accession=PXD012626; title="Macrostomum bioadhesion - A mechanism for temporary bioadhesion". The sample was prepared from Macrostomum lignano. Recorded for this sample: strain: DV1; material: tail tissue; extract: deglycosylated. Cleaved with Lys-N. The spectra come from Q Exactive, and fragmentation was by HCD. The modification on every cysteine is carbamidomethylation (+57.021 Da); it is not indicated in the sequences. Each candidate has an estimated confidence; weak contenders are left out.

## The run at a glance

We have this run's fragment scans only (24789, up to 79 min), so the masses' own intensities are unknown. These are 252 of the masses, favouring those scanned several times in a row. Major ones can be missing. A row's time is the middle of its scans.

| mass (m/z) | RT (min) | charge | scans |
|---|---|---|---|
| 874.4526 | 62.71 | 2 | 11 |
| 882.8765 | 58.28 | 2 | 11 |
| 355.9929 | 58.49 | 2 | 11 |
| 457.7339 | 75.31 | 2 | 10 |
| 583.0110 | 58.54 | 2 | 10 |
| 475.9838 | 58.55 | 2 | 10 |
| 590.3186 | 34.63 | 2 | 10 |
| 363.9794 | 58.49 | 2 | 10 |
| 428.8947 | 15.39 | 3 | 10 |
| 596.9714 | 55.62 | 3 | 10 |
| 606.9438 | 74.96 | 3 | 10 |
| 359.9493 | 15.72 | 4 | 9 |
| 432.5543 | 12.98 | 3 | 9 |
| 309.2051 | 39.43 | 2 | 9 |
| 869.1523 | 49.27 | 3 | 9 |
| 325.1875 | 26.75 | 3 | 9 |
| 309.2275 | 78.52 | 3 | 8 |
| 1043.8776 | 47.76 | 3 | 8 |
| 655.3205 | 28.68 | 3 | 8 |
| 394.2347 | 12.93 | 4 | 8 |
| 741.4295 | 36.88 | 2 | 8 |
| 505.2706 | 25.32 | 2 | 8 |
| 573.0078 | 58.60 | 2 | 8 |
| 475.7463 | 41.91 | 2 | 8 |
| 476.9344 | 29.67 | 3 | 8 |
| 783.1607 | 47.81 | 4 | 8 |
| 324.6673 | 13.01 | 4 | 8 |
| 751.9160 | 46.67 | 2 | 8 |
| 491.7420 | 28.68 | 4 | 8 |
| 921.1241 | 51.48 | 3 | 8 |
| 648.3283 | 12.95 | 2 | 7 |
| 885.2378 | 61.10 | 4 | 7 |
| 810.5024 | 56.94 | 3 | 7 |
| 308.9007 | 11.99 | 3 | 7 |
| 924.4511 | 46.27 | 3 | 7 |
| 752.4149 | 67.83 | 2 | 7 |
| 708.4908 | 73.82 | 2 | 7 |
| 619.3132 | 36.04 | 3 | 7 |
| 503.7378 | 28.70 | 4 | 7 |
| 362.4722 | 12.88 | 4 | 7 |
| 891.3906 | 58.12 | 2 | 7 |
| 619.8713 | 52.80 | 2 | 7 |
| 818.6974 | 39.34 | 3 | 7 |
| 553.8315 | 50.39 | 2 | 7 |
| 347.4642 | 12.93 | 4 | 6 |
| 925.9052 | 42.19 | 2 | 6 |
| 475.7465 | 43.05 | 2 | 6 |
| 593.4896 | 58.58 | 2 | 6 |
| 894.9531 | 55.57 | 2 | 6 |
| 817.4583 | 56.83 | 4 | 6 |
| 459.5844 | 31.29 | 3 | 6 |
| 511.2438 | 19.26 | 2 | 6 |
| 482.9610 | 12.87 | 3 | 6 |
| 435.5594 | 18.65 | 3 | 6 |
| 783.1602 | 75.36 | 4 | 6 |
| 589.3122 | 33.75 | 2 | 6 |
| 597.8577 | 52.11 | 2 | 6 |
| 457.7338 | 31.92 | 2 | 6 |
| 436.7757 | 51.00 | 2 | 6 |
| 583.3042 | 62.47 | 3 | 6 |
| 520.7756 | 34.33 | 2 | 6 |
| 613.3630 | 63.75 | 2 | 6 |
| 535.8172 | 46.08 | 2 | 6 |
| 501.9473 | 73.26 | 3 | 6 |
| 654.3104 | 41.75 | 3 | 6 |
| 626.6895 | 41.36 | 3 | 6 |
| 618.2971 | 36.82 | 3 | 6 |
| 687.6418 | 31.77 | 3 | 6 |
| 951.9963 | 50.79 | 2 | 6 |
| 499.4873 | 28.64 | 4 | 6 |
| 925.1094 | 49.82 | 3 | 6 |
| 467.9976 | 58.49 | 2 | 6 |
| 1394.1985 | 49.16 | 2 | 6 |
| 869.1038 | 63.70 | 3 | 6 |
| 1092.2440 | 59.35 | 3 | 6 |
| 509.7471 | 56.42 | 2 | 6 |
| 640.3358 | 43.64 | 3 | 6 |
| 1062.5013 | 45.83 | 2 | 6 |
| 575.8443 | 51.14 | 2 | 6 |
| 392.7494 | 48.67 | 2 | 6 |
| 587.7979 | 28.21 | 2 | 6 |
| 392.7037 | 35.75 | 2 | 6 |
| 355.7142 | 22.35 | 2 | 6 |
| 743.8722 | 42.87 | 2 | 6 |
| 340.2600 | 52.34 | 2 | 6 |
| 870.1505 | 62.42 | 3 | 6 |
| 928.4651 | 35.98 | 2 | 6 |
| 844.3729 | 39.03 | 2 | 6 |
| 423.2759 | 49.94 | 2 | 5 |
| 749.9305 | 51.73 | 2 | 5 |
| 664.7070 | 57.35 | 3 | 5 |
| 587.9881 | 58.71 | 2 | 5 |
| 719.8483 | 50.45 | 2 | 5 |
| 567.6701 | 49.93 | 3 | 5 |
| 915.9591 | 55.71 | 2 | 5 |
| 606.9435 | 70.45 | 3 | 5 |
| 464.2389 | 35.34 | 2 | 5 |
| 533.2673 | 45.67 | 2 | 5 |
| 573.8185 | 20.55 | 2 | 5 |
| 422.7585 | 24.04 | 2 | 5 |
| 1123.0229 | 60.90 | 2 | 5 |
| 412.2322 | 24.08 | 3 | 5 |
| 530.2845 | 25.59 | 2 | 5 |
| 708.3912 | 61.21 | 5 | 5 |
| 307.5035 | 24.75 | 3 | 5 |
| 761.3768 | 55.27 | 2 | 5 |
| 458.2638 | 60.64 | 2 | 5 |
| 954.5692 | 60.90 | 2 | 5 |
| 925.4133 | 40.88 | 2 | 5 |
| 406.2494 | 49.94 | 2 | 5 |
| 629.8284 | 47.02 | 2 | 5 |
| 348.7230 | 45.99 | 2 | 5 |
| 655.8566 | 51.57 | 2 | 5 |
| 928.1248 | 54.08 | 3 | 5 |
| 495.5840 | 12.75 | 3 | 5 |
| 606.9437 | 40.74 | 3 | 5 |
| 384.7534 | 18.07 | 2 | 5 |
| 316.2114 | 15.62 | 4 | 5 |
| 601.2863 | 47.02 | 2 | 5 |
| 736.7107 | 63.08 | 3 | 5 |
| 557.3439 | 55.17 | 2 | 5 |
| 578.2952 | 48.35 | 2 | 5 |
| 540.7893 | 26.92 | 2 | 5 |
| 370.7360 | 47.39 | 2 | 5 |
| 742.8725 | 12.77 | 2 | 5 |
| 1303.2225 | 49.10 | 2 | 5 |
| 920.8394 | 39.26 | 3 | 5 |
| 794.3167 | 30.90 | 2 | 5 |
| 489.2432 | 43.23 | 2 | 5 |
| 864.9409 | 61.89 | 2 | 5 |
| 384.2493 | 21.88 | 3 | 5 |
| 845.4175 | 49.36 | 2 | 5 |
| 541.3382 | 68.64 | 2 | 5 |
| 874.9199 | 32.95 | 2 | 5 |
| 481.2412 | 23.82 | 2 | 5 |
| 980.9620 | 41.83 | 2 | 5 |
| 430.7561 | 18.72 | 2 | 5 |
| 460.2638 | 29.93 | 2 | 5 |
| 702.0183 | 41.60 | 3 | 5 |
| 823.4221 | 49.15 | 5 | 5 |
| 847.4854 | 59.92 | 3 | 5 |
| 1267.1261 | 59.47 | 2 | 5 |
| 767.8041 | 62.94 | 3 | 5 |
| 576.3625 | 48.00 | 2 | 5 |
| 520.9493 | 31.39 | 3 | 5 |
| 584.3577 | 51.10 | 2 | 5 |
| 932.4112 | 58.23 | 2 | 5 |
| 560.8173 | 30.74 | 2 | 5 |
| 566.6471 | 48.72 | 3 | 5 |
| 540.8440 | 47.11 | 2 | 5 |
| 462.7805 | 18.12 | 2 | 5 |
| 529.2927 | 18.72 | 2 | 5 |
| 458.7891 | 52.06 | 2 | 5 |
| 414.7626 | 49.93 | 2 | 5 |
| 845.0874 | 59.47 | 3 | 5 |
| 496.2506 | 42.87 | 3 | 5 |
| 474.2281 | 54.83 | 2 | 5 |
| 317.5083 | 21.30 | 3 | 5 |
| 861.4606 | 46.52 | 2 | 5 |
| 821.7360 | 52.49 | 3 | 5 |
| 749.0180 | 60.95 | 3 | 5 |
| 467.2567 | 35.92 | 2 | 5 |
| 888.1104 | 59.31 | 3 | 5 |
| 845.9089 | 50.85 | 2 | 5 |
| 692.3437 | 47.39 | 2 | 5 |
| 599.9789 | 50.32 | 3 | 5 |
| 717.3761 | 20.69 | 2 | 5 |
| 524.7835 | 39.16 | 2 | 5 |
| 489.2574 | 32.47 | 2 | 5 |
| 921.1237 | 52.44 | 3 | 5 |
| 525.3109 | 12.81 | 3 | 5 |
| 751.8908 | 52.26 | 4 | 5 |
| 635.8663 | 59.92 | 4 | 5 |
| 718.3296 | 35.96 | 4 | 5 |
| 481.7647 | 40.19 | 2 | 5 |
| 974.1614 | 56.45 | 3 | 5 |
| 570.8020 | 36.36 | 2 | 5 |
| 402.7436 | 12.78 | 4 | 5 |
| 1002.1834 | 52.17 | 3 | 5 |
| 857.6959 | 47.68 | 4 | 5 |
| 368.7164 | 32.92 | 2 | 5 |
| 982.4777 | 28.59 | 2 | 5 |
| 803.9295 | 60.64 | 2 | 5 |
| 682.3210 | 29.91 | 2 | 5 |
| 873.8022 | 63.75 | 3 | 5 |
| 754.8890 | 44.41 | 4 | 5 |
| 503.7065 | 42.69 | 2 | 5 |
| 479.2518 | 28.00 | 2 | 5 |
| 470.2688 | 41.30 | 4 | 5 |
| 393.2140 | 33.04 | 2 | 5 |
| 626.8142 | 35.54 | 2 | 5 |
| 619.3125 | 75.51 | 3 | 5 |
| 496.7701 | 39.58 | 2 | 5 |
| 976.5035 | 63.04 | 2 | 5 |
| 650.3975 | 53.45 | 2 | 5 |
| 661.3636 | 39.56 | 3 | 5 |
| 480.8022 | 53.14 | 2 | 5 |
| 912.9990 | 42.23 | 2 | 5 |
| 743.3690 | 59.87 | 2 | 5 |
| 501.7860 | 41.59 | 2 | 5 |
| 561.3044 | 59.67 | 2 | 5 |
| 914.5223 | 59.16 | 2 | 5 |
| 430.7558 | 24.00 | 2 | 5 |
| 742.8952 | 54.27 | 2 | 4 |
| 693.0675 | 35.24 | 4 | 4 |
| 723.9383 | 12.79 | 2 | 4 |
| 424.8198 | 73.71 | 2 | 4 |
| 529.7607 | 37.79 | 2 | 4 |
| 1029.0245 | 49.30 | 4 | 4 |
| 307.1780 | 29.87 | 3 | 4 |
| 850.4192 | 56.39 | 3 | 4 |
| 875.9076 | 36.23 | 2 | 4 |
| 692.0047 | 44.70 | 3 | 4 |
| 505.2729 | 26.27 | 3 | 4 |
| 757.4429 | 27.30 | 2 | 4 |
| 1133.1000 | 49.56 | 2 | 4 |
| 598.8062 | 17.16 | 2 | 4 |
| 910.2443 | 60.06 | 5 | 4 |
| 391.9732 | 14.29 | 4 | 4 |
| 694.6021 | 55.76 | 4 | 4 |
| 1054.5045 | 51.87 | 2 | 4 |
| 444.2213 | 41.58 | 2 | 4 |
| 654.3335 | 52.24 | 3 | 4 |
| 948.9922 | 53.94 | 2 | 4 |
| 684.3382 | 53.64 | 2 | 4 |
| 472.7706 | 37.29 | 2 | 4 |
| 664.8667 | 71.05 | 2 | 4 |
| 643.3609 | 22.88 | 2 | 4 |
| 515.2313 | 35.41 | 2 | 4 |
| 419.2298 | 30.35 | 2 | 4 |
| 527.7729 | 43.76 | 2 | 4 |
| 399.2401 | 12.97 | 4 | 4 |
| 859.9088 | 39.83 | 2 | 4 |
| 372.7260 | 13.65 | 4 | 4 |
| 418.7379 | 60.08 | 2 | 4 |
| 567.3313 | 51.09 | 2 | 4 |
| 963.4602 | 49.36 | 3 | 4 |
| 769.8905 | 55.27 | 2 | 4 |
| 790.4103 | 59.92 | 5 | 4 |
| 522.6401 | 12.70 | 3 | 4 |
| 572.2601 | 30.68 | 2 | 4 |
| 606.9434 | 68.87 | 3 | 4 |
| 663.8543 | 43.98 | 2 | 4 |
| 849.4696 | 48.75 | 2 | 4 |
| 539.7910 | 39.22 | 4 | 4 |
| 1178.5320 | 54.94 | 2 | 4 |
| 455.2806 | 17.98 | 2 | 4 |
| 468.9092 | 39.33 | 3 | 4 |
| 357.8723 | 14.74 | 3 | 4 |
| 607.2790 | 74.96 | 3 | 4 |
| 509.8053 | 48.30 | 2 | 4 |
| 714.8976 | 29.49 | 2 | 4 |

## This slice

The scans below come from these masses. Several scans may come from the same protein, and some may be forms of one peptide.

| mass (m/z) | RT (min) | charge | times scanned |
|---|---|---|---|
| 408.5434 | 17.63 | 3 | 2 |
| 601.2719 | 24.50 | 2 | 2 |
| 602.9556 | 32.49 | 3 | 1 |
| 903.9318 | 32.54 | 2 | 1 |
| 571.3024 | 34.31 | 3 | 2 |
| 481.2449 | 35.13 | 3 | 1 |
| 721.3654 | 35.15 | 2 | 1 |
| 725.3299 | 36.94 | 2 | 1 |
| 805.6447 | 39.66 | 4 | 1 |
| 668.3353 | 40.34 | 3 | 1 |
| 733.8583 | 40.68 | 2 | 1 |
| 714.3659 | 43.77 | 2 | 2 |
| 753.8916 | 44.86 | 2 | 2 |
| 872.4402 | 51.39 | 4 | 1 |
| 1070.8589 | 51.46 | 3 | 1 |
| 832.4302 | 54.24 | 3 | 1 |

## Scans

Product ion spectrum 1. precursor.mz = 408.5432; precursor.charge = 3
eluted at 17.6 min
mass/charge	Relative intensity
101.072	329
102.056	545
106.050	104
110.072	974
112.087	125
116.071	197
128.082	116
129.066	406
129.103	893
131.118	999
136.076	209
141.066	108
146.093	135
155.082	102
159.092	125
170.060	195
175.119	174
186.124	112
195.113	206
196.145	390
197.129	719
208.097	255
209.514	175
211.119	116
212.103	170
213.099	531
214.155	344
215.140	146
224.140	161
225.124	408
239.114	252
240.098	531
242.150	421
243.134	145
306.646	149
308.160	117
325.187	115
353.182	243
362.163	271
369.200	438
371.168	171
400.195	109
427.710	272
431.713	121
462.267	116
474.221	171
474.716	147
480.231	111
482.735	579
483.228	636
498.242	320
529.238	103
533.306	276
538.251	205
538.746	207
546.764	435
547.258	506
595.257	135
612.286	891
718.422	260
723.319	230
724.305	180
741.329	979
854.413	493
Fragment annotation: [(101.072, "Imm-Q"), (102.056, "Imm-E"), (110.072, "Imm-H"), (112.087, "Imm-R-NH3"), (213.099, "y2"), (214.155, "a2"), (215.140, "internal LE-CO"), (224.140, "b2-H2O"), (225.124, "b2-NH3"), (242.150, "b2"), (243.134, "internal LE"), (306.646, "y5 2+"), (353.182, "b3-NH3"), (362.163, "y6-H2O 2+"), (369.200, "y3"), (371.168, "y6 2+"), (400.195, "internal NER"), (427.710, "y7 2+"), (480.231, "y4-H2O"), (482.735, "y8-H2O 2+"), (483.228, "y8-NH3 2+"), (498.242, "y4"), (529.238, "internal ENER"), (546.764, "y9-H2O 2+"), (547.258, "y9-NH3 2+"), (595.257, "y5-NH3"), (612.286, "y5"), (723.319, "y6-H2O"), (724.305, "y6-NH3"), (741.329, "y6"), (854.413, "y7")]
Possible sequences:
1. LQQLENERHG, 0.98
From: Uncharacterized protein (BOX15_Mlig019412g3, A0A267DN73)

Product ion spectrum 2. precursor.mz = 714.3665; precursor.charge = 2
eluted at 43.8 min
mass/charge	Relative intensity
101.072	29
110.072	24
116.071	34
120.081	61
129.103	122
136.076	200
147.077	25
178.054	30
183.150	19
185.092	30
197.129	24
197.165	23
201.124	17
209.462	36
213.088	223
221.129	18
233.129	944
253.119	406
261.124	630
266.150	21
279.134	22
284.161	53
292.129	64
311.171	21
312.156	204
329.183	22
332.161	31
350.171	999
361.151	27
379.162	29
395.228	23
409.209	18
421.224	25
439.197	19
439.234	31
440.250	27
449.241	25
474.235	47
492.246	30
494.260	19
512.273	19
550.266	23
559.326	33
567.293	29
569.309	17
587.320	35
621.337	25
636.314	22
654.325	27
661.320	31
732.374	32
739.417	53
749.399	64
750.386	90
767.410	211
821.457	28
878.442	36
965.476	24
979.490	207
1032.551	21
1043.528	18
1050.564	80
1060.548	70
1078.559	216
Fragment annotation: [(101.072, "Imm-Q"), (120.081, "Imm-F"), (136.076, "Imm-Y"), (185.092, "internal PD-CO"), (197.129, "internal VP"), (201.124, "internal SL"), (213.088, "internal PD"), (233.129, "internal PY-CO"), (253.119, "y2"), (261.124, "internal PY"), (292.129, "internal YQ"), (311.171, "internal QSL-H2O"), (312.156, "internal PDV"), (329.183, "internal QSL"), (332.161, "y3-H2O"), (350.171, "y3"), (361.151, "internal YQS-H2O"), (379.162, "internal YQS"), (409.209, "internal PDVP"), (421.224, "b3-H2O"), (439.197, "internal FYQ"), (439.234, "b3"), (449.241, "y4"), (492.246, "internal YQSL"), (550.266, "b4-NH3"), (567.293, "b4"), (636.314, "b5-H2O"), (654.325, "b5"), (661.320, "y6"), (739.417, "a6"), (749.399, "b6-H2O"), (750.386, "b6-NH3"), (767.410, "b6"), (979.490, "b8"), (1050.564, "a9"), (1060.548, "b9-H2O"), (1078.559, "b9")]
Possible sequences:
1. KFYQSLPDVPYA, 0.99
From: Uncharacterized protein (BOX15_Mlig019412g3, A0A267DN73)

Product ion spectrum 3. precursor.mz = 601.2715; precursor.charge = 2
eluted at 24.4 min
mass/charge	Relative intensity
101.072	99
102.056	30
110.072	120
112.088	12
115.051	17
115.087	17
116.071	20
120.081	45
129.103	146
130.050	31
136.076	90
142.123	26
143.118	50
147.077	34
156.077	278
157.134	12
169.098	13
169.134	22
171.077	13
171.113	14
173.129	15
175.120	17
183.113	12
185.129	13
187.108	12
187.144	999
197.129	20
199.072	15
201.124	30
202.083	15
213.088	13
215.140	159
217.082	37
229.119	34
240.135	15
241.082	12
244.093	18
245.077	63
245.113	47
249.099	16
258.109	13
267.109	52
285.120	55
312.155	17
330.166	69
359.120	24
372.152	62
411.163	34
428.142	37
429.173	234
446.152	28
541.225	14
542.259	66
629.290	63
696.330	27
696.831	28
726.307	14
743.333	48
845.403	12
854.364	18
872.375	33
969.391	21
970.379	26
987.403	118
Fragment annotation: [(102.056, "Imm-E"), (110.072, "Imm-H"), (143.118, "internal IG-CO"), (156.077, "y1"), (171.113, "internal IG"), (173.129, "internal SI-CO"), (183.113, "internal SI-H2O"), (187.144, "a2"), (197.129, "b2-H2O"), (199.072, "internal SE-H2O"), (201.124, "internal SI"), (202.083, "internal NS"), (215.140, "b2"), (217.082, "internal SE"), (229.119, "internal LD"), (244.093, "internal EN"), (245.077, "internal DE"), (267.109, "y2-H2O"), (285.120, "y2"), (312.155, "b3-H2O"), (330.166, "b3"), (359.120, "internal DEN"), (372.152, "y3"), (411.163, "y4-H2O"), (429.173, "y4"), (446.152, "internal DENS"), (542.259, "y5"), (629.290, "y6"), (726.307, "y7-NH3"), (743.333, "y7"), (854.364, "y8-H2O"), (872.375, "y8"), (969.391, "y9-H2O"), (970.379, "y9-NH3"), (987.403, "y9")]
Possible sequences:
1. TLDENSIGSEH, 0.99
From: Uncharacterized protein (BOX15_Mlig019412g3, A0A267DN73)

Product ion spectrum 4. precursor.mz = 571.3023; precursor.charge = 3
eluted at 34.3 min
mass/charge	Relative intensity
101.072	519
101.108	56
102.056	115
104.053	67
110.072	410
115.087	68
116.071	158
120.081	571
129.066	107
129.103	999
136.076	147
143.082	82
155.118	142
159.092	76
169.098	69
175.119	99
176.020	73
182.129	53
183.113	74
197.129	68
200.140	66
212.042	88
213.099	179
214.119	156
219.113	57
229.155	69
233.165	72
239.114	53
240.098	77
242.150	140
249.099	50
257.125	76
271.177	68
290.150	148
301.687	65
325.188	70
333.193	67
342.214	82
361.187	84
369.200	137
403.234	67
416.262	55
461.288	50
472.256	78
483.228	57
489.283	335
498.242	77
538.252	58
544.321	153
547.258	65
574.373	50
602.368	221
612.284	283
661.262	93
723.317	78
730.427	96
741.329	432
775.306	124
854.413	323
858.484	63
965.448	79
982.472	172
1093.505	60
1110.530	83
Against scan 1, this peptide measures about 488.28 Da heavier. Recurring here: that scan's y2, y3, y4, y5, y6 and y7. Shifted by that mass: that scan's b2 to 730.427 (b7 here).
Fragment annotation: [(101.072, "Imm-Q"), (101.108, "a1"), (102.056, "Imm-E"), (110.072, "Imm-H"), (115.087, "internal AA-CO"), (120.081, "Imm-F"), (143.082, "internal AA"), (182.129, "b2-H2O"), (183.113, "b2-NH3"), (200.140, "b2"), (213.099, "y2"), (214.119, "internal AAA"), (219.113, "internal AF"), (242.150, "internal LQ"), (257.125, "internal QQ"), (271.177, "b3"), (290.150, "internal AAF"), (301.687, "b6 2+"), (325.188, "b4-NH3"), (342.214, "b4"), (361.187, "internal AAAF"), (369.200, "y3"), (403.234, "internal AAFL"), (461.288, "a5"), (472.256, "b5-NH3"), (483.228, "y8-NH3 2+"), (489.283, "b5"), (498.242, "y4"), (547.258, "y9-NH3 2+"), (574.373, "a6"), (602.368, "b6"), (612.284, "y5"), (723.317, "y6-H2O"), (730.427, "b7"), (741.329, "y6"), (854.413, "y7"), (858.484, "b8"), (965.448, "y8-NH3"), (982.472, "y8"), (1093.505, "y9-NH3"), (1110.530, "y9")]
Possible sequences:
1. KAAAFLQQLENERHG, 0.99
From: Uncharacterized protein (BOX15_Mlig019412g3, A0A267DN73)

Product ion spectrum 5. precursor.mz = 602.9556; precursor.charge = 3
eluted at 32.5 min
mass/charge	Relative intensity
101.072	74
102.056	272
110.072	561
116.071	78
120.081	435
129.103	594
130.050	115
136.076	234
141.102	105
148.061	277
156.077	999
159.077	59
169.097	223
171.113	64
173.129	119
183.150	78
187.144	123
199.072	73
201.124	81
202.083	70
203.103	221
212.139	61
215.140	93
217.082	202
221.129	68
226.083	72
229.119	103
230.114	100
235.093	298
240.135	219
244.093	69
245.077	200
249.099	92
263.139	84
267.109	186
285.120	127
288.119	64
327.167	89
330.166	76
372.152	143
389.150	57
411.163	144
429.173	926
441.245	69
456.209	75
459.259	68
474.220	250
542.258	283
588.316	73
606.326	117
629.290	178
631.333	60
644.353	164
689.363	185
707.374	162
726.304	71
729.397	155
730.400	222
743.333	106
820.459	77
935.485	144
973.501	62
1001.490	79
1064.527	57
Compared with scan 3, this peptide measures about 605.32 Da heavier. Shared peaks include scan 3's y1, y2, y3, y4, y5, y6 and y7. Moved by the same mass: scan 3's b2 to 820.459 (b7 here), b3 to 935.485 (b8 here).
Fragment annotation: [(101.072, "Imm-Q"), (102.056, "Imm-E"), (110.072, "Imm-H"), (120.081, "Imm-F"), (156.077, "y1"), (171.113, "internal IG"), (173.129, "internal SI-CO"), (187.144, "internal TL-CO"), (199.072, "internal SE-H2O"), (201.124, "internal SI"), (202.083, "internal NS"), (212.139, "b2-H2O"), (215.140, "internal TL"), (217.082, "internal SE"), (221.129, "b4-H2O 2+"), (226.083, "internal EN-H2O"), (229.119, "internal LD"), (230.114, "internal TQ"), (244.093, "internal EN"), (245.077, "internal DE"), (267.109, "y2-H2O"), (285.120, "y2"), (330.166, "internal TLD"), (372.152, "y3"), (411.163, "y4-H2O"), (429.173, "y4"), (441.245, "b4-H2O"), (459.259, "b4"), (542.258, "y5"), (588.316, "b5-H2O"), (606.326, "b5"), (629.290, "y6"), (689.363, "b6-H2O"), (707.374, "b6"), (726.304, "y7-NH3"), (743.333, "y7"), (820.459, "b7"), (935.485, "b8"), (1064.527, "b9")]
Possible sequences:
1. KTQTFTLDENSIGSEH, 0.99
From: Uncharacterized protein (BOX15_Mlig019412g3, A0A267DN73)

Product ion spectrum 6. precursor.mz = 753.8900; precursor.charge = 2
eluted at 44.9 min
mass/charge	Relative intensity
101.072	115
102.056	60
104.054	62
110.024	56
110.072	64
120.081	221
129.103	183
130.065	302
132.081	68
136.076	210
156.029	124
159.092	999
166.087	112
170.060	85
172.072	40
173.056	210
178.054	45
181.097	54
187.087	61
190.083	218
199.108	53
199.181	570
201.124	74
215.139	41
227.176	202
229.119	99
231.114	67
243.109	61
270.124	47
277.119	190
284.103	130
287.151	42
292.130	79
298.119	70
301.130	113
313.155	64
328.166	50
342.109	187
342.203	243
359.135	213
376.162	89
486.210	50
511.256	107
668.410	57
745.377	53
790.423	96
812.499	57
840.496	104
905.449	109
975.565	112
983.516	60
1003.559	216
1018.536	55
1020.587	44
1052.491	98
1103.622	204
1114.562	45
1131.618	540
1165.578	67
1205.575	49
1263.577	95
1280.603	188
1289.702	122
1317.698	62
Fragment annotation: [(101.072, "Imm-Q"), (136.076, "Imm-Y"), (159.092, "Imm-W"), (172.072, "y2-H2O"), (173.056, "y2-NH3"), (190.083, "y2"), (199.181, "a2"), (201.124, "internal LD-CO"), (227.176, "b2"), (229.119, "internal LD"), (292.130, "internal YQ"), (301.130, "internal WN"), (342.203, "b3"), (359.135, "y3-NH3"), (376.162, "y3"), (486.210, "y4-H2O"), (668.410, "b6"), (745.377, "prec-NH3 2+"), (812.499, "a8"), (840.496, "b8"), (975.565, "a9"), (1003.559, "b9"), (1052.491, "y9"), (1103.622, "a10"), (1131.618, "b10"), (1165.578, "y10"), (1263.577, "y11-NH3"), (1280.603, "y11"), (1289.702, "a11"), (1317.698, "b11")]
Possible sequences:
1. ILDLGRTAYQWNG, 0.99
From: Uncharacterized protein (BOX15_Mlig019412g3, A0A267DN73)

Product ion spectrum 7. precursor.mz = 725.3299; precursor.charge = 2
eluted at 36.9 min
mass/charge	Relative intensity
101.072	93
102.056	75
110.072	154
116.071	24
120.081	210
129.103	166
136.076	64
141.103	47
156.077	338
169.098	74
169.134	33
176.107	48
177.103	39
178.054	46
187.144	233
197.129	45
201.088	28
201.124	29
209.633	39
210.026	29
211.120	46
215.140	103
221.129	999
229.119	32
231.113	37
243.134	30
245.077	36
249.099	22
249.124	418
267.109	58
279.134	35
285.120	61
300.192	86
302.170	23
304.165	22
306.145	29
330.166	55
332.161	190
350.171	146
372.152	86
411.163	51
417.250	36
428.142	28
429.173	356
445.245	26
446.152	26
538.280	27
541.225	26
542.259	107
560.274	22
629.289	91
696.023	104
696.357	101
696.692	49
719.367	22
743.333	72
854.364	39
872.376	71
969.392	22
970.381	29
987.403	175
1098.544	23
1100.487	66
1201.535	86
Compared with scan 3, this peptide measures about 248.12 Da heavier. The peaks in common include that scan's y2, y3, y4, y5, y6, y7, y8 and y9.
Fragment annotation: [(102.056, "Imm-E"), (110.072, "Imm-H"), (120.081, "Imm-F"), (156.077, "y1"), (187.144, "internal TL-CO"), (197.129, "internal TL-H2O"), (201.124, "internal SI"), (215.140, "internal TL"), (221.129, "a2"), (229.119, "internal LD"), (231.113, "b2-H2O"), (245.077, "internal DE"), (249.124, "b2"), (267.109, "y2-H2O"), (285.120, "y2"), (306.145, "y6-H2O 2+"), (330.166, "internal TLD"), (332.161, "b3-H2O"), (350.171, "b3"), (372.152, "y3"), (411.163, "y4-H2O"), (429.173, "y4"), (445.245, "b4-H2O"), (446.152, "internal DENS"), (542.259, "y5"), (560.274, "b5-H2O"), (629.289, "y6"), (743.333, "y7"), (854.364, "y8-H2O"), (872.376, "y8"), (969.392, "y9-H2O"), (970.381, "y9-NH3"), (987.403, "y9"), (1100.487, "y10"), (1201.535, "y11")]
Possible sequences:
1. TFTLDENSIGSEH, 0.99
From: Uncharacterized protein (BOX15_Mlig019412g3, A0A267DN73)

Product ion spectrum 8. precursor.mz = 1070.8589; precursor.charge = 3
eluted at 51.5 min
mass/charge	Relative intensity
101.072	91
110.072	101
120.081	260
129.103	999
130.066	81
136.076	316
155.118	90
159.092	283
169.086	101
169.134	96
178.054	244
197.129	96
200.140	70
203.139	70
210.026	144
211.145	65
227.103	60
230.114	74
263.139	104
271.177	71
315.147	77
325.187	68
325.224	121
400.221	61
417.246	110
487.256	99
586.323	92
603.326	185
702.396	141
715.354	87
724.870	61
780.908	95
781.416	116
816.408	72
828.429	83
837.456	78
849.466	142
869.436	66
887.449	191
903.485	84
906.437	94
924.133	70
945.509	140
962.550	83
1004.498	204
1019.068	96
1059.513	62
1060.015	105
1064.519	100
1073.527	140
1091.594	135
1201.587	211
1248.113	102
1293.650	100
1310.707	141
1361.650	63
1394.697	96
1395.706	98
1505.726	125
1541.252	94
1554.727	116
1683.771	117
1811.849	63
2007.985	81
Fragment annotation: [(101.072, "Imm-Q"), (120.081, "Imm-F"), (159.092, "Imm-W"), (169.134, "internal PV-CO"), (197.129, "internal PV"), (200.140, "b2"), (230.114, "internal AAS"), (271.177, "b3"), (315.147, "internal WQ"), (325.187, "internal QPV"), (325.224, "internal PVK"), (400.221, "y3-NH3"), (417.246, "y3"), (487.256, "b5"), (586.323, "b6"), (603.326, "y4"), (702.396, "y5"), (816.408, "b8"), (849.466, "y6"), (869.436, "b9-H2O"), (887.449, "b9"), (906.437, "y14 2+"), (962.550, "y7"), (1004.498, "y16 2+"), (1060.015, "y17-NH3 2+"), (1064.519, "prec-NH3 3+"), (1073.527, "b10"), (1091.594, "y8"), (1201.587, "b11"), (1293.650, "y10"), (1394.697, "y11"), (1395.706, "y11 M+1"), (1554.727, "y12"), (1683.771, "y13"), (2007.985, "y16")]
Possible sequences:
1. KAASEVETAWQPVKECTSDELFVWRIE with an M+2 precursor, 0.70
2. KAASEVETAWQ(deam)PVKECTSDELFVWRIE with an M+1 precursor, 0.25
From: Uncharacterized protein (BOX15_Mlig019412g3, A0A267DN73)

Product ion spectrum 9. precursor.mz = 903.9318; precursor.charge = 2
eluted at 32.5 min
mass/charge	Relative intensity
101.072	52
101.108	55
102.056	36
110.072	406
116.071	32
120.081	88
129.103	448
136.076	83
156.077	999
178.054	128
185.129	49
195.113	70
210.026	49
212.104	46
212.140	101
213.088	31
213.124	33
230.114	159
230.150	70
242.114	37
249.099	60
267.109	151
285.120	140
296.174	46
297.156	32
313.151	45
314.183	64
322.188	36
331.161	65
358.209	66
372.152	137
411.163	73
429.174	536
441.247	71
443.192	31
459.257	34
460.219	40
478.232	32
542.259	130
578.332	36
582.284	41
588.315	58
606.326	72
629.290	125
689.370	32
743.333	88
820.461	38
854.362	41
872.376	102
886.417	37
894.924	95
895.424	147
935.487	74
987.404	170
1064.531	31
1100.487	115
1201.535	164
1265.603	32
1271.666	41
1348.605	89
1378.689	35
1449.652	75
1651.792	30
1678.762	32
Same neutral mass as scan 5, in a different charge state and at about the same time. The peaks in common include scan 5's b9, y1, y2, y3, y4, y5, y6 and y7.
Fragment annotation: [(101.072, "Imm-Q"), (101.108, "a1"), (102.056, "Imm-E"), (110.072, "Imm-H"), (120.081, "Imm-F"), (156.077, "y1"), (212.104, "internal TQ-H2O"), (212.140, "b2-H2O"), (213.124, "b2-NH3"), (230.114, "internal TQ"), (230.150, "b2"), (267.109, "y2-H2O"), (285.120, "y2"), (313.151, "internal TQT-H2O"), (331.161, "internal TQT"), (358.209, "b3"), (372.152, "y3"), (411.163, "y4-H2O"), (429.174, "y4"), (441.247, "b4-H2O"), (459.257, "b4"), (478.232, "internal TQTF"), (542.259, "y5"), (578.332, "a5"), (588.315, "b5-H2O"), (606.326, "b5"), (629.290, "y6"), (689.370, "b6-H2O"), (743.333, "y7"), (820.461, "b7"), (854.362, "y8-H2O"), (872.376, "y8"), (894.924, "prec-H2O 2+"), (895.424, "prec-NH3 2+"), (935.487, "b8"), (987.404, "y9"), (1064.531, "b9"), (1100.487, "y10"), (1201.535, "y11"), (1265.603, "b11"), (1348.605, "y12"), (1378.689, "b12"), (1449.652, "y13"), (1651.792, "b15"), (1678.762, "y15")]
Possible sequences:
1. KTQTFTLDENSIGSEH, 0.99
From: Uncharacterized protein (BOX15_Mlig019412g3, A0A267DN73)

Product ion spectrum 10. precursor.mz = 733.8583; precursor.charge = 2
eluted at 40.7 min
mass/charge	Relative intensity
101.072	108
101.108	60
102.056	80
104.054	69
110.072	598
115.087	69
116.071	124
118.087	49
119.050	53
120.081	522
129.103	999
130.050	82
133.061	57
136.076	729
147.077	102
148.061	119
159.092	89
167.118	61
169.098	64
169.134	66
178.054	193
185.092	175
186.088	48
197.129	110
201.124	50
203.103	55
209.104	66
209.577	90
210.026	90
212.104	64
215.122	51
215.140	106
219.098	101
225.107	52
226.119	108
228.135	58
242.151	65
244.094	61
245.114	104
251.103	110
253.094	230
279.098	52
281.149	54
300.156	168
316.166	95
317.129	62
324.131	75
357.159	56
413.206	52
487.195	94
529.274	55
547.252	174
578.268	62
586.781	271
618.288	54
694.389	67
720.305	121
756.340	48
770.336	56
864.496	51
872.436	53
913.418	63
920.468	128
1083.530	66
Fragment annotation: [(101.072, "Imm-Q"), (101.108, "a1"), (104.054, "Imm-M"), (110.072, "Imm-H"), (136.076, "Imm-Y"), (317.129, "internal MNA"), (324.131, "internal AHD"), (357.159, "b3-NH3"), (487.195, "internal YAHD"), (547.252, "y4"), (578.268, "b10-NH3 2+"), (586.781, "b10 2+"), (618.288, "y5"), (920.468, "b8")]
Possible sequences:
1. KMNALQYAHDYL, 0.90
From: Uncharacterized protein (BOX15_Mlig019412g3, A0A267DN73)

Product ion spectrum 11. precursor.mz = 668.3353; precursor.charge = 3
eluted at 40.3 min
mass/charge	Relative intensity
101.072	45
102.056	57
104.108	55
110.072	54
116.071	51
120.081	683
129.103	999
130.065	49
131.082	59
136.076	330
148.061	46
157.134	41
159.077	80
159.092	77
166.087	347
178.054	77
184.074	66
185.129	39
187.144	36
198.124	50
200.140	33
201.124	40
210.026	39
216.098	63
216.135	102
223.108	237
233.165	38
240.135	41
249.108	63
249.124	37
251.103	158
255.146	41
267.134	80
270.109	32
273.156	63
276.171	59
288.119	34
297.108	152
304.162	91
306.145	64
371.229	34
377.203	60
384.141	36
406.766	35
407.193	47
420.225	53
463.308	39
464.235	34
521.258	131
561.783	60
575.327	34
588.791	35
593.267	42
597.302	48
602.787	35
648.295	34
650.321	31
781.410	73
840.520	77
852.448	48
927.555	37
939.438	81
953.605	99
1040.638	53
Fragment annotation: [(102.056, "Imm-E"), (120.081, "Imm-F"), (136.076, "Imm-Y"), (148.061, "y1"), (159.092, "Imm-W"), (249.108, "y2"), (255.146, "internal GSK-H2O"), (273.156, "internal GSK"), (377.203, "y3"), (407.193, "b3"), (420.225, "internal FGSK"), (464.235, "y4"), (521.258, "y5"), (593.267, "b4"), (602.787, "b10-NH3 2+"), (650.321, "y6-H2O"), (781.410, "y7"), (852.448, "y8")]
Possible sequences:
1. KYDWKDSNLALFGSKTE with an M+1 precursor, 0.85
2. KYDWKDSN(deam)LALFGSKTE, 0.15
From: Uncharacterized protein (BOX15_Mlig019412g3, A0A267DN73)

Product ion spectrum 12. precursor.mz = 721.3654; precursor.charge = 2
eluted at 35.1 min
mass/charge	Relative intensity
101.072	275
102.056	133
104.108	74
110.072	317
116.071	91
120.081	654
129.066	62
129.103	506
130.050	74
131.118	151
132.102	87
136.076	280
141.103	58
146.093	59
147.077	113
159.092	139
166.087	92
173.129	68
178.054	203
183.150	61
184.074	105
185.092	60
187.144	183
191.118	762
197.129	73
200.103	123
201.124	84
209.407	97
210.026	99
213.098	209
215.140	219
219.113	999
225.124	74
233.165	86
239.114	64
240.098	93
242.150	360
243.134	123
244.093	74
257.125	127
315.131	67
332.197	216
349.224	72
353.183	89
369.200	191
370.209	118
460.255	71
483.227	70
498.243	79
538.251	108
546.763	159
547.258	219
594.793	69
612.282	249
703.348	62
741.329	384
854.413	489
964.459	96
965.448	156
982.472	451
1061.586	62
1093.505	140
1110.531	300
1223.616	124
Compared with scan 1, the neutral mass is about 218.11 Da heavier. Shared peaks include scan 1's y2, y3, y4, y5, y6 and y7. Shifted by that mass: that scan's b2 to 460.255 (b4 here).
Fragment annotation: [(101.072, "Imm-Q"), (102.056, "Imm-E"), (110.072, "Imm-H"), (120.081, "Imm-F"), (191.118, "a2"), (213.098, "y2"), (215.140, "internal LE-CO"), (219.113, "b2"), (225.124, "internal LE-H2O"), (242.150, "internal LQ"), (243.134, "internal LE"), (244.093, "internal EN"), (257.125, "internal QQ"), (332.197, "b3"), (369.200, "y3"), (370.209, "internal LQQ"), (460.255, "b4"), (483.227, "y8-NH3 2+"), (498.243, "y4"), (546.763, "y9-H2O 2+"), (547.258, "y9-NH3 2+"), (612.282, "y5"), (741.329, "y6"), (854.413, "y7"), (964.459, "y8-H2O"), (965.448, "y8-NH3"), (982.472, "y8"), (1093.505, "y9-NH3"), (1110.531, "y9"), (1223.616, "y10")]
Possible sequences:
1. AFLQQLENERHG, 0.99
From: Uncharacterized protein (BOX15_Mlig019412g3, A0A267DN73)

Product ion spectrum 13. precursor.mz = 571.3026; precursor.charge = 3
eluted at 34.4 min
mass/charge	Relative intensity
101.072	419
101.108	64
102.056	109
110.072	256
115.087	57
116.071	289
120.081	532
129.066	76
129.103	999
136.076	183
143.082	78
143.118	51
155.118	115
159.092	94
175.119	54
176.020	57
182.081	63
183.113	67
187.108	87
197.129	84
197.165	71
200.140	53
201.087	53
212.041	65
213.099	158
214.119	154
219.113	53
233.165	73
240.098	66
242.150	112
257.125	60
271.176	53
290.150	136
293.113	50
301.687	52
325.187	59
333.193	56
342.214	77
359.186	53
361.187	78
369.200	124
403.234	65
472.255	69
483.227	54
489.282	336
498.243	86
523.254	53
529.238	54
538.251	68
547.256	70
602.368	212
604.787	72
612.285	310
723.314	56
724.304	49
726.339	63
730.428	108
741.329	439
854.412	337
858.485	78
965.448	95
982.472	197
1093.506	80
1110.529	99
The same precursor as scan 4 and at about the same time. Recurring here: that scan's y2, y3, y4, y5, y6, y7, y8 and y9.
Fragment annotation: [(101.072, "Imm-Q"), (101.108, "a1"), (102.056, "Imm-E"), (110.072, "Imm-H"), (115.087, "internal AA-CO"), (120.081, "Imm-F"), (143.082, "internal AA"), (183.113, "b2-NH3"), (200.140, "b2"), (213.099, "y2"), (214.119, "internal AAA"), (219.113, "internal AF"), (242.150, "internal LQ"), (257.125, "internal QQ"), (271.176, "b3"), (290.150, "internal AAF"), (301.687, "b6 2+"), (325.187, "b4-NH3"), (342.214, "b4"), (361.187, "internal AAAF"), (369.200, "y3"), (403.234, "internal AAFL"), (472.255, "b5-NH3"), (483.227, "y8-NH3 2+"), (489.282, "b5"), (498.243, "y4"), (529.238, "internal ENER"), (547.256, "y9-NH3 2+"), (602.368, "b6"), (612.285, "y5"), (723.314, "y6-H2O"), (724.304, "y6-NH3"), (730.428, "b7"), (741.329, "y6"), (854.412, "y7"), (858.485, "b8"), (965.448, "y8-NH3"), (982.472, "y8"), (1093.506, "y9-NH3"), (1110.529, "y9")]
Possible sequences:
1. KAAAFLQQLENERHG, 0.99
From: Uncharacterized protein (BOX15_Mlig019412g3, A0A267DN73)

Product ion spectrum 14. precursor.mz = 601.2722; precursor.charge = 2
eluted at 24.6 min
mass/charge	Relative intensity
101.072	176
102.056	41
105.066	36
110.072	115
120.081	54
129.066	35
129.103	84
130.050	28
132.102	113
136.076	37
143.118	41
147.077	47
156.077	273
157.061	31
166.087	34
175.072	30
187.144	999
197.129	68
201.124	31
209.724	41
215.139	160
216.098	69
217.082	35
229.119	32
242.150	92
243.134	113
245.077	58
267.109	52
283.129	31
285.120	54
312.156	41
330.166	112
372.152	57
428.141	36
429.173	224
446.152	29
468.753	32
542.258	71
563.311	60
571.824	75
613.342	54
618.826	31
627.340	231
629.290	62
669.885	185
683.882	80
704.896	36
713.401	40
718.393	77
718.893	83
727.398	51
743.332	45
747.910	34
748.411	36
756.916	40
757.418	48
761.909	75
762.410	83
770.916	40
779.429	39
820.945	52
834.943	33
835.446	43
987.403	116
The same precursor as scan 3 and at about the same time. Shared peaks include that scan's y1, y2, y3, y4, y5, y6, y7 and y9.
Fragment annotation: [(102.056, "Imm-E"), (110.072, "Imm-H"), (156.077, "y1"), (187.144, "a2"), (197.129, "b2-H2O"), (201.124, "internal SI"), (215.139, "b2"), (217.082, "internal SE"), (229.119, "internal LD"), (245.077, "internal DE"), (267.109, "y2-H2O"), (285.120, "y2"), (312.156, "b3-H2O"), (330.166, "b3"), (372.152, "y3"), (429.173, "y4"), (446.152, "internal DENS"), (542.258, "y5"), (629.290, "y6"), (743.332, "y7"), (987.403, "y9")]
Possible sequences:
1. TLDENSIGSEH, 0.99
From: Uncharacterized protein (BOX15_Mlig019412g3, A0A267DN73)

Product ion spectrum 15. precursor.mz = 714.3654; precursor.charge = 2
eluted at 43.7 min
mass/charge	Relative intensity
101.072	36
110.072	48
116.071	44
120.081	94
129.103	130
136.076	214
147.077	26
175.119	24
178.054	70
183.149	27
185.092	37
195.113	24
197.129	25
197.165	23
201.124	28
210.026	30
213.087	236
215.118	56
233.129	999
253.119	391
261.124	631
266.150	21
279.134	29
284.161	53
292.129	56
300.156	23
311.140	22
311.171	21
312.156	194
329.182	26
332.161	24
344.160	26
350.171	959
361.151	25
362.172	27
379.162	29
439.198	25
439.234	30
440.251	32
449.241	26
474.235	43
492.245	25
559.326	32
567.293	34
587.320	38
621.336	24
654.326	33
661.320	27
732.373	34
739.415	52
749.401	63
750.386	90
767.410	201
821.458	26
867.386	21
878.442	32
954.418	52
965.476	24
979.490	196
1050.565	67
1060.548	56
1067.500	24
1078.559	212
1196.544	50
The same precursor as scan 2 and at about the same time. Recurring here: that scan's b5, b6, b8, b9, y2, y3, y4 and y6.
Fragment annotation: [(101.072, "Imm-Q"), (120.081, "Imm-F"), (136.076, "Imm-Y"), (185.092, "internal PD-CO"), (197.129, "internal VP"), (201.124, "internal SL"), (213.087, "internal PD"), (233.129, "internal PY-CO"), (253.119, "y2"), (261.124, "internal PY"), (292.129, "internal YQ"), (311.140, "internal FY"), (311.171, "internal QSL-H2O"), (312.156, "internal PDV"), (329.182, "internal QSL"), (332.161, "y3-H2O"), (350.171, "y3"), (361.151, "internal YQS-H2O"), (379.162, "internal YQS"), (439.198, "internal FYQ"), (439.234, "b3"), (449.241, "y4"), (492.245, "internal YQSL"), (567.293, "b4"), (654.326, "b5"), (661.320, "y6"), (739.415, "a6"), (749.401, "b6-H2O"), (750.386, "b6-NH3"), (767.410, "b6"), (979.490, "b8"), (1050.565, "a9"), (1060.548, "b9-H2O"), (1078.559, "b9")]
Possible sequences:
1. KFYQSLPDVPYA, 0.99
From: Uncharacterized protein (BOX15_Mlig019412g3, A0A267DN73)

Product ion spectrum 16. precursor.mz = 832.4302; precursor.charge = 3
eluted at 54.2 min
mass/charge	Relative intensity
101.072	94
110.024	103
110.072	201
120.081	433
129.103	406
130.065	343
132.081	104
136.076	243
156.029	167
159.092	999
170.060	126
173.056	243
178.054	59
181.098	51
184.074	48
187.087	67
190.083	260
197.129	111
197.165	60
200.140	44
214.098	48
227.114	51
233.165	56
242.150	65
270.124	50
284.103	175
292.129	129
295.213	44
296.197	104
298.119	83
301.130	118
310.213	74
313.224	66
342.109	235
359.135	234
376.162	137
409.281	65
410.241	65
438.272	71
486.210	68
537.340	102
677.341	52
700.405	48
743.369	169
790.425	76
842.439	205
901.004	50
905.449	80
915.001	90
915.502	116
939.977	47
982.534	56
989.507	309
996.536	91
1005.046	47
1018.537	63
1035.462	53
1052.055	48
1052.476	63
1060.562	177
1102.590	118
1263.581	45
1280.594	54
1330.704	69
Relative to scan 6, the neutral mass is about 988.50 Da heavier. Recurring here: scan 6's y2, y3 and y11. Moved by the same mass: scan 6's b3 to 1330.704 (b12 here).
Fragment annotation: [(101.072, "Imm-Q"), (120.081, "Imm-F"), (136.076, "Imm-Y"), (159.092, "Imm-W"), (173.056, "y2-NH3"), (190.083, "y2"), (200.140, "b2"), (292.129, "internal YQ"), (295.213, "b3-H2O"), (296.197, "b3-NH3"), (301.130, "internal WN"), (313.224, "b3"), (359.135, "y3-NH3"), (376.162, "y3"), (410.241, "b4-NH3"), (486.210, "y4-H2O"), (743.369, "b7"), (842.439, "b8"), (915.001, "b17 2+"), (915.502, "b17 2+ M+1"), (989.507, "b9"), (996.536, "b18 2+"), (1035.462, "y9-NH3"), (1052.055, "b19-NH3 2+"), (1060.562, "b19 2+"), (1102.590, "b10"), (1263.581, "y11-NH3"), (1280.594, "y11"), (1330.704, "b12")]
Possible sequences:
1. KALNSNDVFILDLGRTAYQWNG, 0.99
From: Uncharacterized protein (BOX15_Mlig019412g3, A0A267DN73)

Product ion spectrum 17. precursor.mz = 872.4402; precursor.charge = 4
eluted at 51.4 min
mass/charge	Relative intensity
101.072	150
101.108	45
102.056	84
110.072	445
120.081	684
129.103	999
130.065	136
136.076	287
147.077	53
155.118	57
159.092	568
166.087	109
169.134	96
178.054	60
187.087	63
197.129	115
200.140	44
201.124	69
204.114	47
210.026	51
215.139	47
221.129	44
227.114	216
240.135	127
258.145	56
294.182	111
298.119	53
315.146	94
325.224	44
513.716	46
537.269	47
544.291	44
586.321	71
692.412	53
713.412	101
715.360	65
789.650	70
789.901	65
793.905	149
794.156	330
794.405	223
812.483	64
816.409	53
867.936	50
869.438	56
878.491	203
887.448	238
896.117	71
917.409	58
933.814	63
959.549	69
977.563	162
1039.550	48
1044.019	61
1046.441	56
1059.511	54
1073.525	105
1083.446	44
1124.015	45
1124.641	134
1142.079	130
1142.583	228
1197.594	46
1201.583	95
Fragment annotation: [(101.072, "Imm-Q"), (101.108, "a1"), (102.056, "Imm-E"), (120.081, "Imm-F"), (159.092, "Imm-W"), (166.087, "y1"), (200.140, "b2"), (294.182, "y2"), (325.224, "internal PVK"), (537.269, "b10 2+"), (586.321, "b6"), (692.412, "y5"), (715.360, "b7"), (816.409, "b8"), (869.438, "b9-H2O"), (878.491, "y6"), (887.448, "b9"), (959.549, "y7-H2O"), (977.563, "y7"), (1044.019, "y16 2+"), (1059.511, "b19 2+"), (1073.525, "b10"), (1124.015, "b20 2+"), (1124.641, "y8"), (1142.079, "y18 2+"), (1142.583, "y18 2+ M+1"), (1197.594, "y19-NH3 2+"), (1201.583, "b11")]
Possible sequences:
1. KAASEVETAWQPVKECTSDELFVWRIEKF with an M+3 precursor, 0.99
From: Uncharacterized protein (BOX15_Mlig019412g3, A0A267DN73)

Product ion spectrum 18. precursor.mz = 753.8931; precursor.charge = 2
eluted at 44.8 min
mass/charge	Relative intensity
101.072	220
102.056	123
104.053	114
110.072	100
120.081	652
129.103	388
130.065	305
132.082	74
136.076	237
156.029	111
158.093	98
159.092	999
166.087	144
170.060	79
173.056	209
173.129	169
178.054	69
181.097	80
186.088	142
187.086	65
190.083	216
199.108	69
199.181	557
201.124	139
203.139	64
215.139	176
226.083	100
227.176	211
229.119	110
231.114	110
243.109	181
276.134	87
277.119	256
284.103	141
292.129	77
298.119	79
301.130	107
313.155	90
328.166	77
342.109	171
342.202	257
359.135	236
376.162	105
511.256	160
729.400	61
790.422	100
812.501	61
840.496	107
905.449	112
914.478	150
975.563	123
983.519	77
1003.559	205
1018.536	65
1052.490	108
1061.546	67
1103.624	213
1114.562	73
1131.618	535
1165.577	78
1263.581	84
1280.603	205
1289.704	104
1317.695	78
The same precursor as scan 6 and at about the same time. Recurring here: that scan's b9, b10, b11, y2, y3, y9, y10 and y11.
Fragment annotation: [(101.072, "Imm-Q"), (136.076, "Imm-Y"), (159.092, "Imm-W"), (173.056, "y2-NH3"), (190.083, "y2"), (199.181, "a2"), (201.124, "internal LD-CO"), (227.176, "b2"), (229.119, "internal LD"), (292.129, "internal YQ"), (301.130, "internal WN"), (342.202, "b3"), (359.135, "y3-NH3"), (376.162, "y3"), (812.501, "a8"), (840.496, "b8"), (975.563, "a9"), (1003.559, "b9"), (1052.490, "y9"), (1103.624, "a10"), (1131.618, "b10"), (1165.577, "y10"), (1263.581, "y11-NH3"), (1280.603, "y11"), (1289.704, "a11"), (1317.695, "b11")]
Possible sequences:
1. ILDLGRTAYQWNG, 0.99
From: Uncharacterized protein (BOX15_Mlig019412g3, A0A267DN73)

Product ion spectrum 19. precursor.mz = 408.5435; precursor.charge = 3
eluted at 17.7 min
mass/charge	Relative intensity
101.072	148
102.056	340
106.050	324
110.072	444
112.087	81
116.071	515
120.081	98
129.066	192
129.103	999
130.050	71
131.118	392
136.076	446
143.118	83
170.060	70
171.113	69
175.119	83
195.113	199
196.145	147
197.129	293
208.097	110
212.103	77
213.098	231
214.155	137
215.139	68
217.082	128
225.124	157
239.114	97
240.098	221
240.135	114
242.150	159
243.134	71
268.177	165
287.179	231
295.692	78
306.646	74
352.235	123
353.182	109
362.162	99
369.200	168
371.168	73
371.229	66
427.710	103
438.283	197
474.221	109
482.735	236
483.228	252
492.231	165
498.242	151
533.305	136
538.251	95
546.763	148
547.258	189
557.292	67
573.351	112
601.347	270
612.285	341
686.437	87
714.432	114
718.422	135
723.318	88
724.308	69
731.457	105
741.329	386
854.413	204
Same precursor as scan 1 and at about the same time. Recurring here: scan 1's y3, y4, y5, y5 2+, y6, y6 2+, y7 and y7 2+.
Fragment annotation: [(101.072, "Imm-Q"), (102.056, "Imm-E"), (110.072, "Imm-H"), (112.087, "Imm-R-NH3"), (213.098, "y2"), (214.155, "a2"), (225.124, "b2-NH3"), (242.150, "b2"), (306.646, "y5 2+"), (353.182, "b3-NH3"), (362.162, "y6-H2O 2+"), (369.200, "y3"), (371.168, "y6 2+"), (427.710, "y7 2+"), (482.735, "y8-H2O 2+"), (483.228, "y8-NH3 2+"), (498.242, "y4"), (546.763, "y9-H2O 2+"), (547.258, "y9-NH3 2+"), (612.285, "y5"), (723.318, "y6-H2O"), (724.308, "y6-NH3"), (741.329, "y6"), (854.413, "y7")]
Possible sequences:
1. LQQLENERHG, 0.99
From: Uncharacterized protein (BOX15_Mlig019412g3, A0A267DN73)

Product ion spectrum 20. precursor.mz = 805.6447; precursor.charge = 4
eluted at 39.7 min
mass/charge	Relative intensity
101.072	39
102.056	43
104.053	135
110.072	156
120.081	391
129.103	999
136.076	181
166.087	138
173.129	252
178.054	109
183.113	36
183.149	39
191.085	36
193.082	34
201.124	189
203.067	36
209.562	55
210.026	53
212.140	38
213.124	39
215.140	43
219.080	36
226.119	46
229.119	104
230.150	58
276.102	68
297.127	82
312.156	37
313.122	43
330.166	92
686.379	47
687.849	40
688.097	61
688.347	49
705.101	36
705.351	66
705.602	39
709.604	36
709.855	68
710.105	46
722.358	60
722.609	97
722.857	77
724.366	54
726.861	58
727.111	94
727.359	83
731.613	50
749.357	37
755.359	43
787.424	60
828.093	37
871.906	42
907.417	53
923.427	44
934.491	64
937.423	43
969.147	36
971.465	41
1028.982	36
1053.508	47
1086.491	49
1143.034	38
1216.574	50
Fragment annotation: [(101.072, "Imm-Q"), (102.056, "Imm-E"), (104.053, "Imm-M"), (110.072, "Imm-H"), (120.081, "Imm-F"), (166.087, "y1"), (212.140, "b2-H2O"), (213.124, "b2-NH3"), (230.150, "b2"), (297.127, "y2"), (312.156, "internal TVE-H2O"), (330.166, "internal TVE"), (686.379, "b6"), (787.424, "b7"), (828.093, "b21 3+"), (871.906, "y14 2+"), (907.417, "y15 2+"), (934.491, "b8"), (971.465, "y16 2+"), (1028.982, "y17 2+"), (1086.491, "y18 2+"), (1143.034, "y19 2+"), (1216.574, "y20 2+")]
Possible sequences:
1. KTVELDTFLDDKAVQHREVQEHESSMF with an M+1 precursor, 0.90
From: Uncharacterized protein (BOX15_Mlig019412g3, A0A267DN73)

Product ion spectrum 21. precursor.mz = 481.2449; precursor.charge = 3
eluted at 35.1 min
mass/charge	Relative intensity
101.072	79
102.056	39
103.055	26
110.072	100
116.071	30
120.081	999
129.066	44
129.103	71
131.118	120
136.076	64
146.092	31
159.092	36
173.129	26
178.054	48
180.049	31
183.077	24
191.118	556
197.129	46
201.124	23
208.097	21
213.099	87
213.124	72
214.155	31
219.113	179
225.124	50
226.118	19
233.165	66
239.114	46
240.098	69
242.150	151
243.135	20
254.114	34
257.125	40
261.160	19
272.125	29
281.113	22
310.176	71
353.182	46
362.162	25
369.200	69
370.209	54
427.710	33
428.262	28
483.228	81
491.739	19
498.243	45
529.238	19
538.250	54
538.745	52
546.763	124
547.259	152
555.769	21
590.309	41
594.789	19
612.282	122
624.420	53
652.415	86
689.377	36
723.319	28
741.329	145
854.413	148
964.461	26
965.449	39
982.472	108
The same neutral mass as scan 12, at another charge and at about the same time. Shared peaks include that scan's b2, y2, y3, y4, y5, y6, y7 and y8.
Fragment annotation: [(101.072, "Imm-Q"), (102.056, "Imm-E"), (110.072, "Imm-H"), (120.081, "Imm-F"), (191.118, "a2"), (213.099, "y2"), (214.155, "internal LQ-CO"), (219.113, "b2"), (225.124, "internal LE-H2O"), (233.165, "internal FL-CO"), (242.150, "internal LQ"), (243.135, "internal LE"), (257.125, "internal QQ"), (261.160, "internal FL"), (362.162, "y6-H2O 2+"), (369.200, "y3"), (370.209, "internal LQQ"), (427.710, "y7 2+"), (483.228, "y8-NH3 2+"), (491.739, "y8 2+"), (498.243, "y4"), (529.238, "internal ENER"), (546.763, "y9-H2O 2+"), (547.259, "y9-NH3 2+"), (555.769, "y9 2+"), (612.282, "y5"), (723.319, "y6-H2O"), (741.329, "y6"), (854.413, "y7"), (964.461, "y8-H2O"), (965.449, "y8-NH3"), (982.472, "y8")]
Possible sequences:
1. AFLQQLENERHG, 0.99
From: Uncharacterized protein (BOX15_Mlig019412g3, A0A267DN73)

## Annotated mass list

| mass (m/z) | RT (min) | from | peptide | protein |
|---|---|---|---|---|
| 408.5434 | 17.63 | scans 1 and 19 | LQQLENERHG | Uncharacterized protein (A0A267DN73) |
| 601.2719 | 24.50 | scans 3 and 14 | TLDENSIGSEH | Uncharacterized protein (A0A267DN73) |
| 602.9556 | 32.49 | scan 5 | KTQTFTLDENSIGSEH | Uncharacterized protein (A0A267DN73) |
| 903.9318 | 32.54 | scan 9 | KTQTFTLDENSIGSEH | Uncharacterized protein (A0A267DN73) |
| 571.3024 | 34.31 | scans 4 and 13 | KAAAFLQQLENERHG | Uncharacterized protein (A0A267DN73) |
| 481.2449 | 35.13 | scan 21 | AFLQQLENERHG | Uncharacterized protein (A0A267DN73) |
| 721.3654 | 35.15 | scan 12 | AFLQQLENERHG | Uncharacterized protein (A0A267DN73) |
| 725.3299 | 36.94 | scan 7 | TFTLDENSIGSEH | Uncharacterized protein (A0A267DN73) |
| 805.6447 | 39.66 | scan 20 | KTVELDTFLDDKAVQHREVQEHESSMF with an M+1 precursor | Uncharacterized protein (A0A267DN73) |
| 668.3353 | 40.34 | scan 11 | KYDWKDSNLALFGSKTE with an M+1 precursor | Uncharacterized protein (A0A267DN73) |
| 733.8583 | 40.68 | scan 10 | KMNALQYAHDYL | Uncharacterized protein (A0A267DN73) |
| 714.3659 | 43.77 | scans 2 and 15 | KFYQSLPDVPYA | Uncharacterized protein (A0A267DN73) |
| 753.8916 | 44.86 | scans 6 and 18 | ILDLGRTAYQWNG | Uncharacterized protein (A0A267DN73) |
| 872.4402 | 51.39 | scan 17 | KAASEVETAWQPVKECTSDELFVWRIEKF with an M+3 precursor | Uncharacterized protein (A0A267DN73) |
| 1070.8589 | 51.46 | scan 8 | KAASEVETAWQPVKECTSDELFVWRIE with an M+2 precursor (uncertain) | Uncharacterized protein (A0A267DN73) |
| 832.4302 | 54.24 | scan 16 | KALNSNDVFILDLGRTAYQWNG | Uncharacterized protein (A0A267DN73) |

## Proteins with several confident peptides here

- Scans 1, 2, 3, 4, 5, 6, 7, 8, 9, 10, 11, 12, 13, 14, 15, 16, 17, 18, 19, 20 and 21: 14 peptides of Uncharacterized protein (BOX15_Mlig019412g3, A0A267DN73). These scans cover residues 6-22, 27-55, 111-137, 187-208, 218-260 and 329-340 of its 367 residues.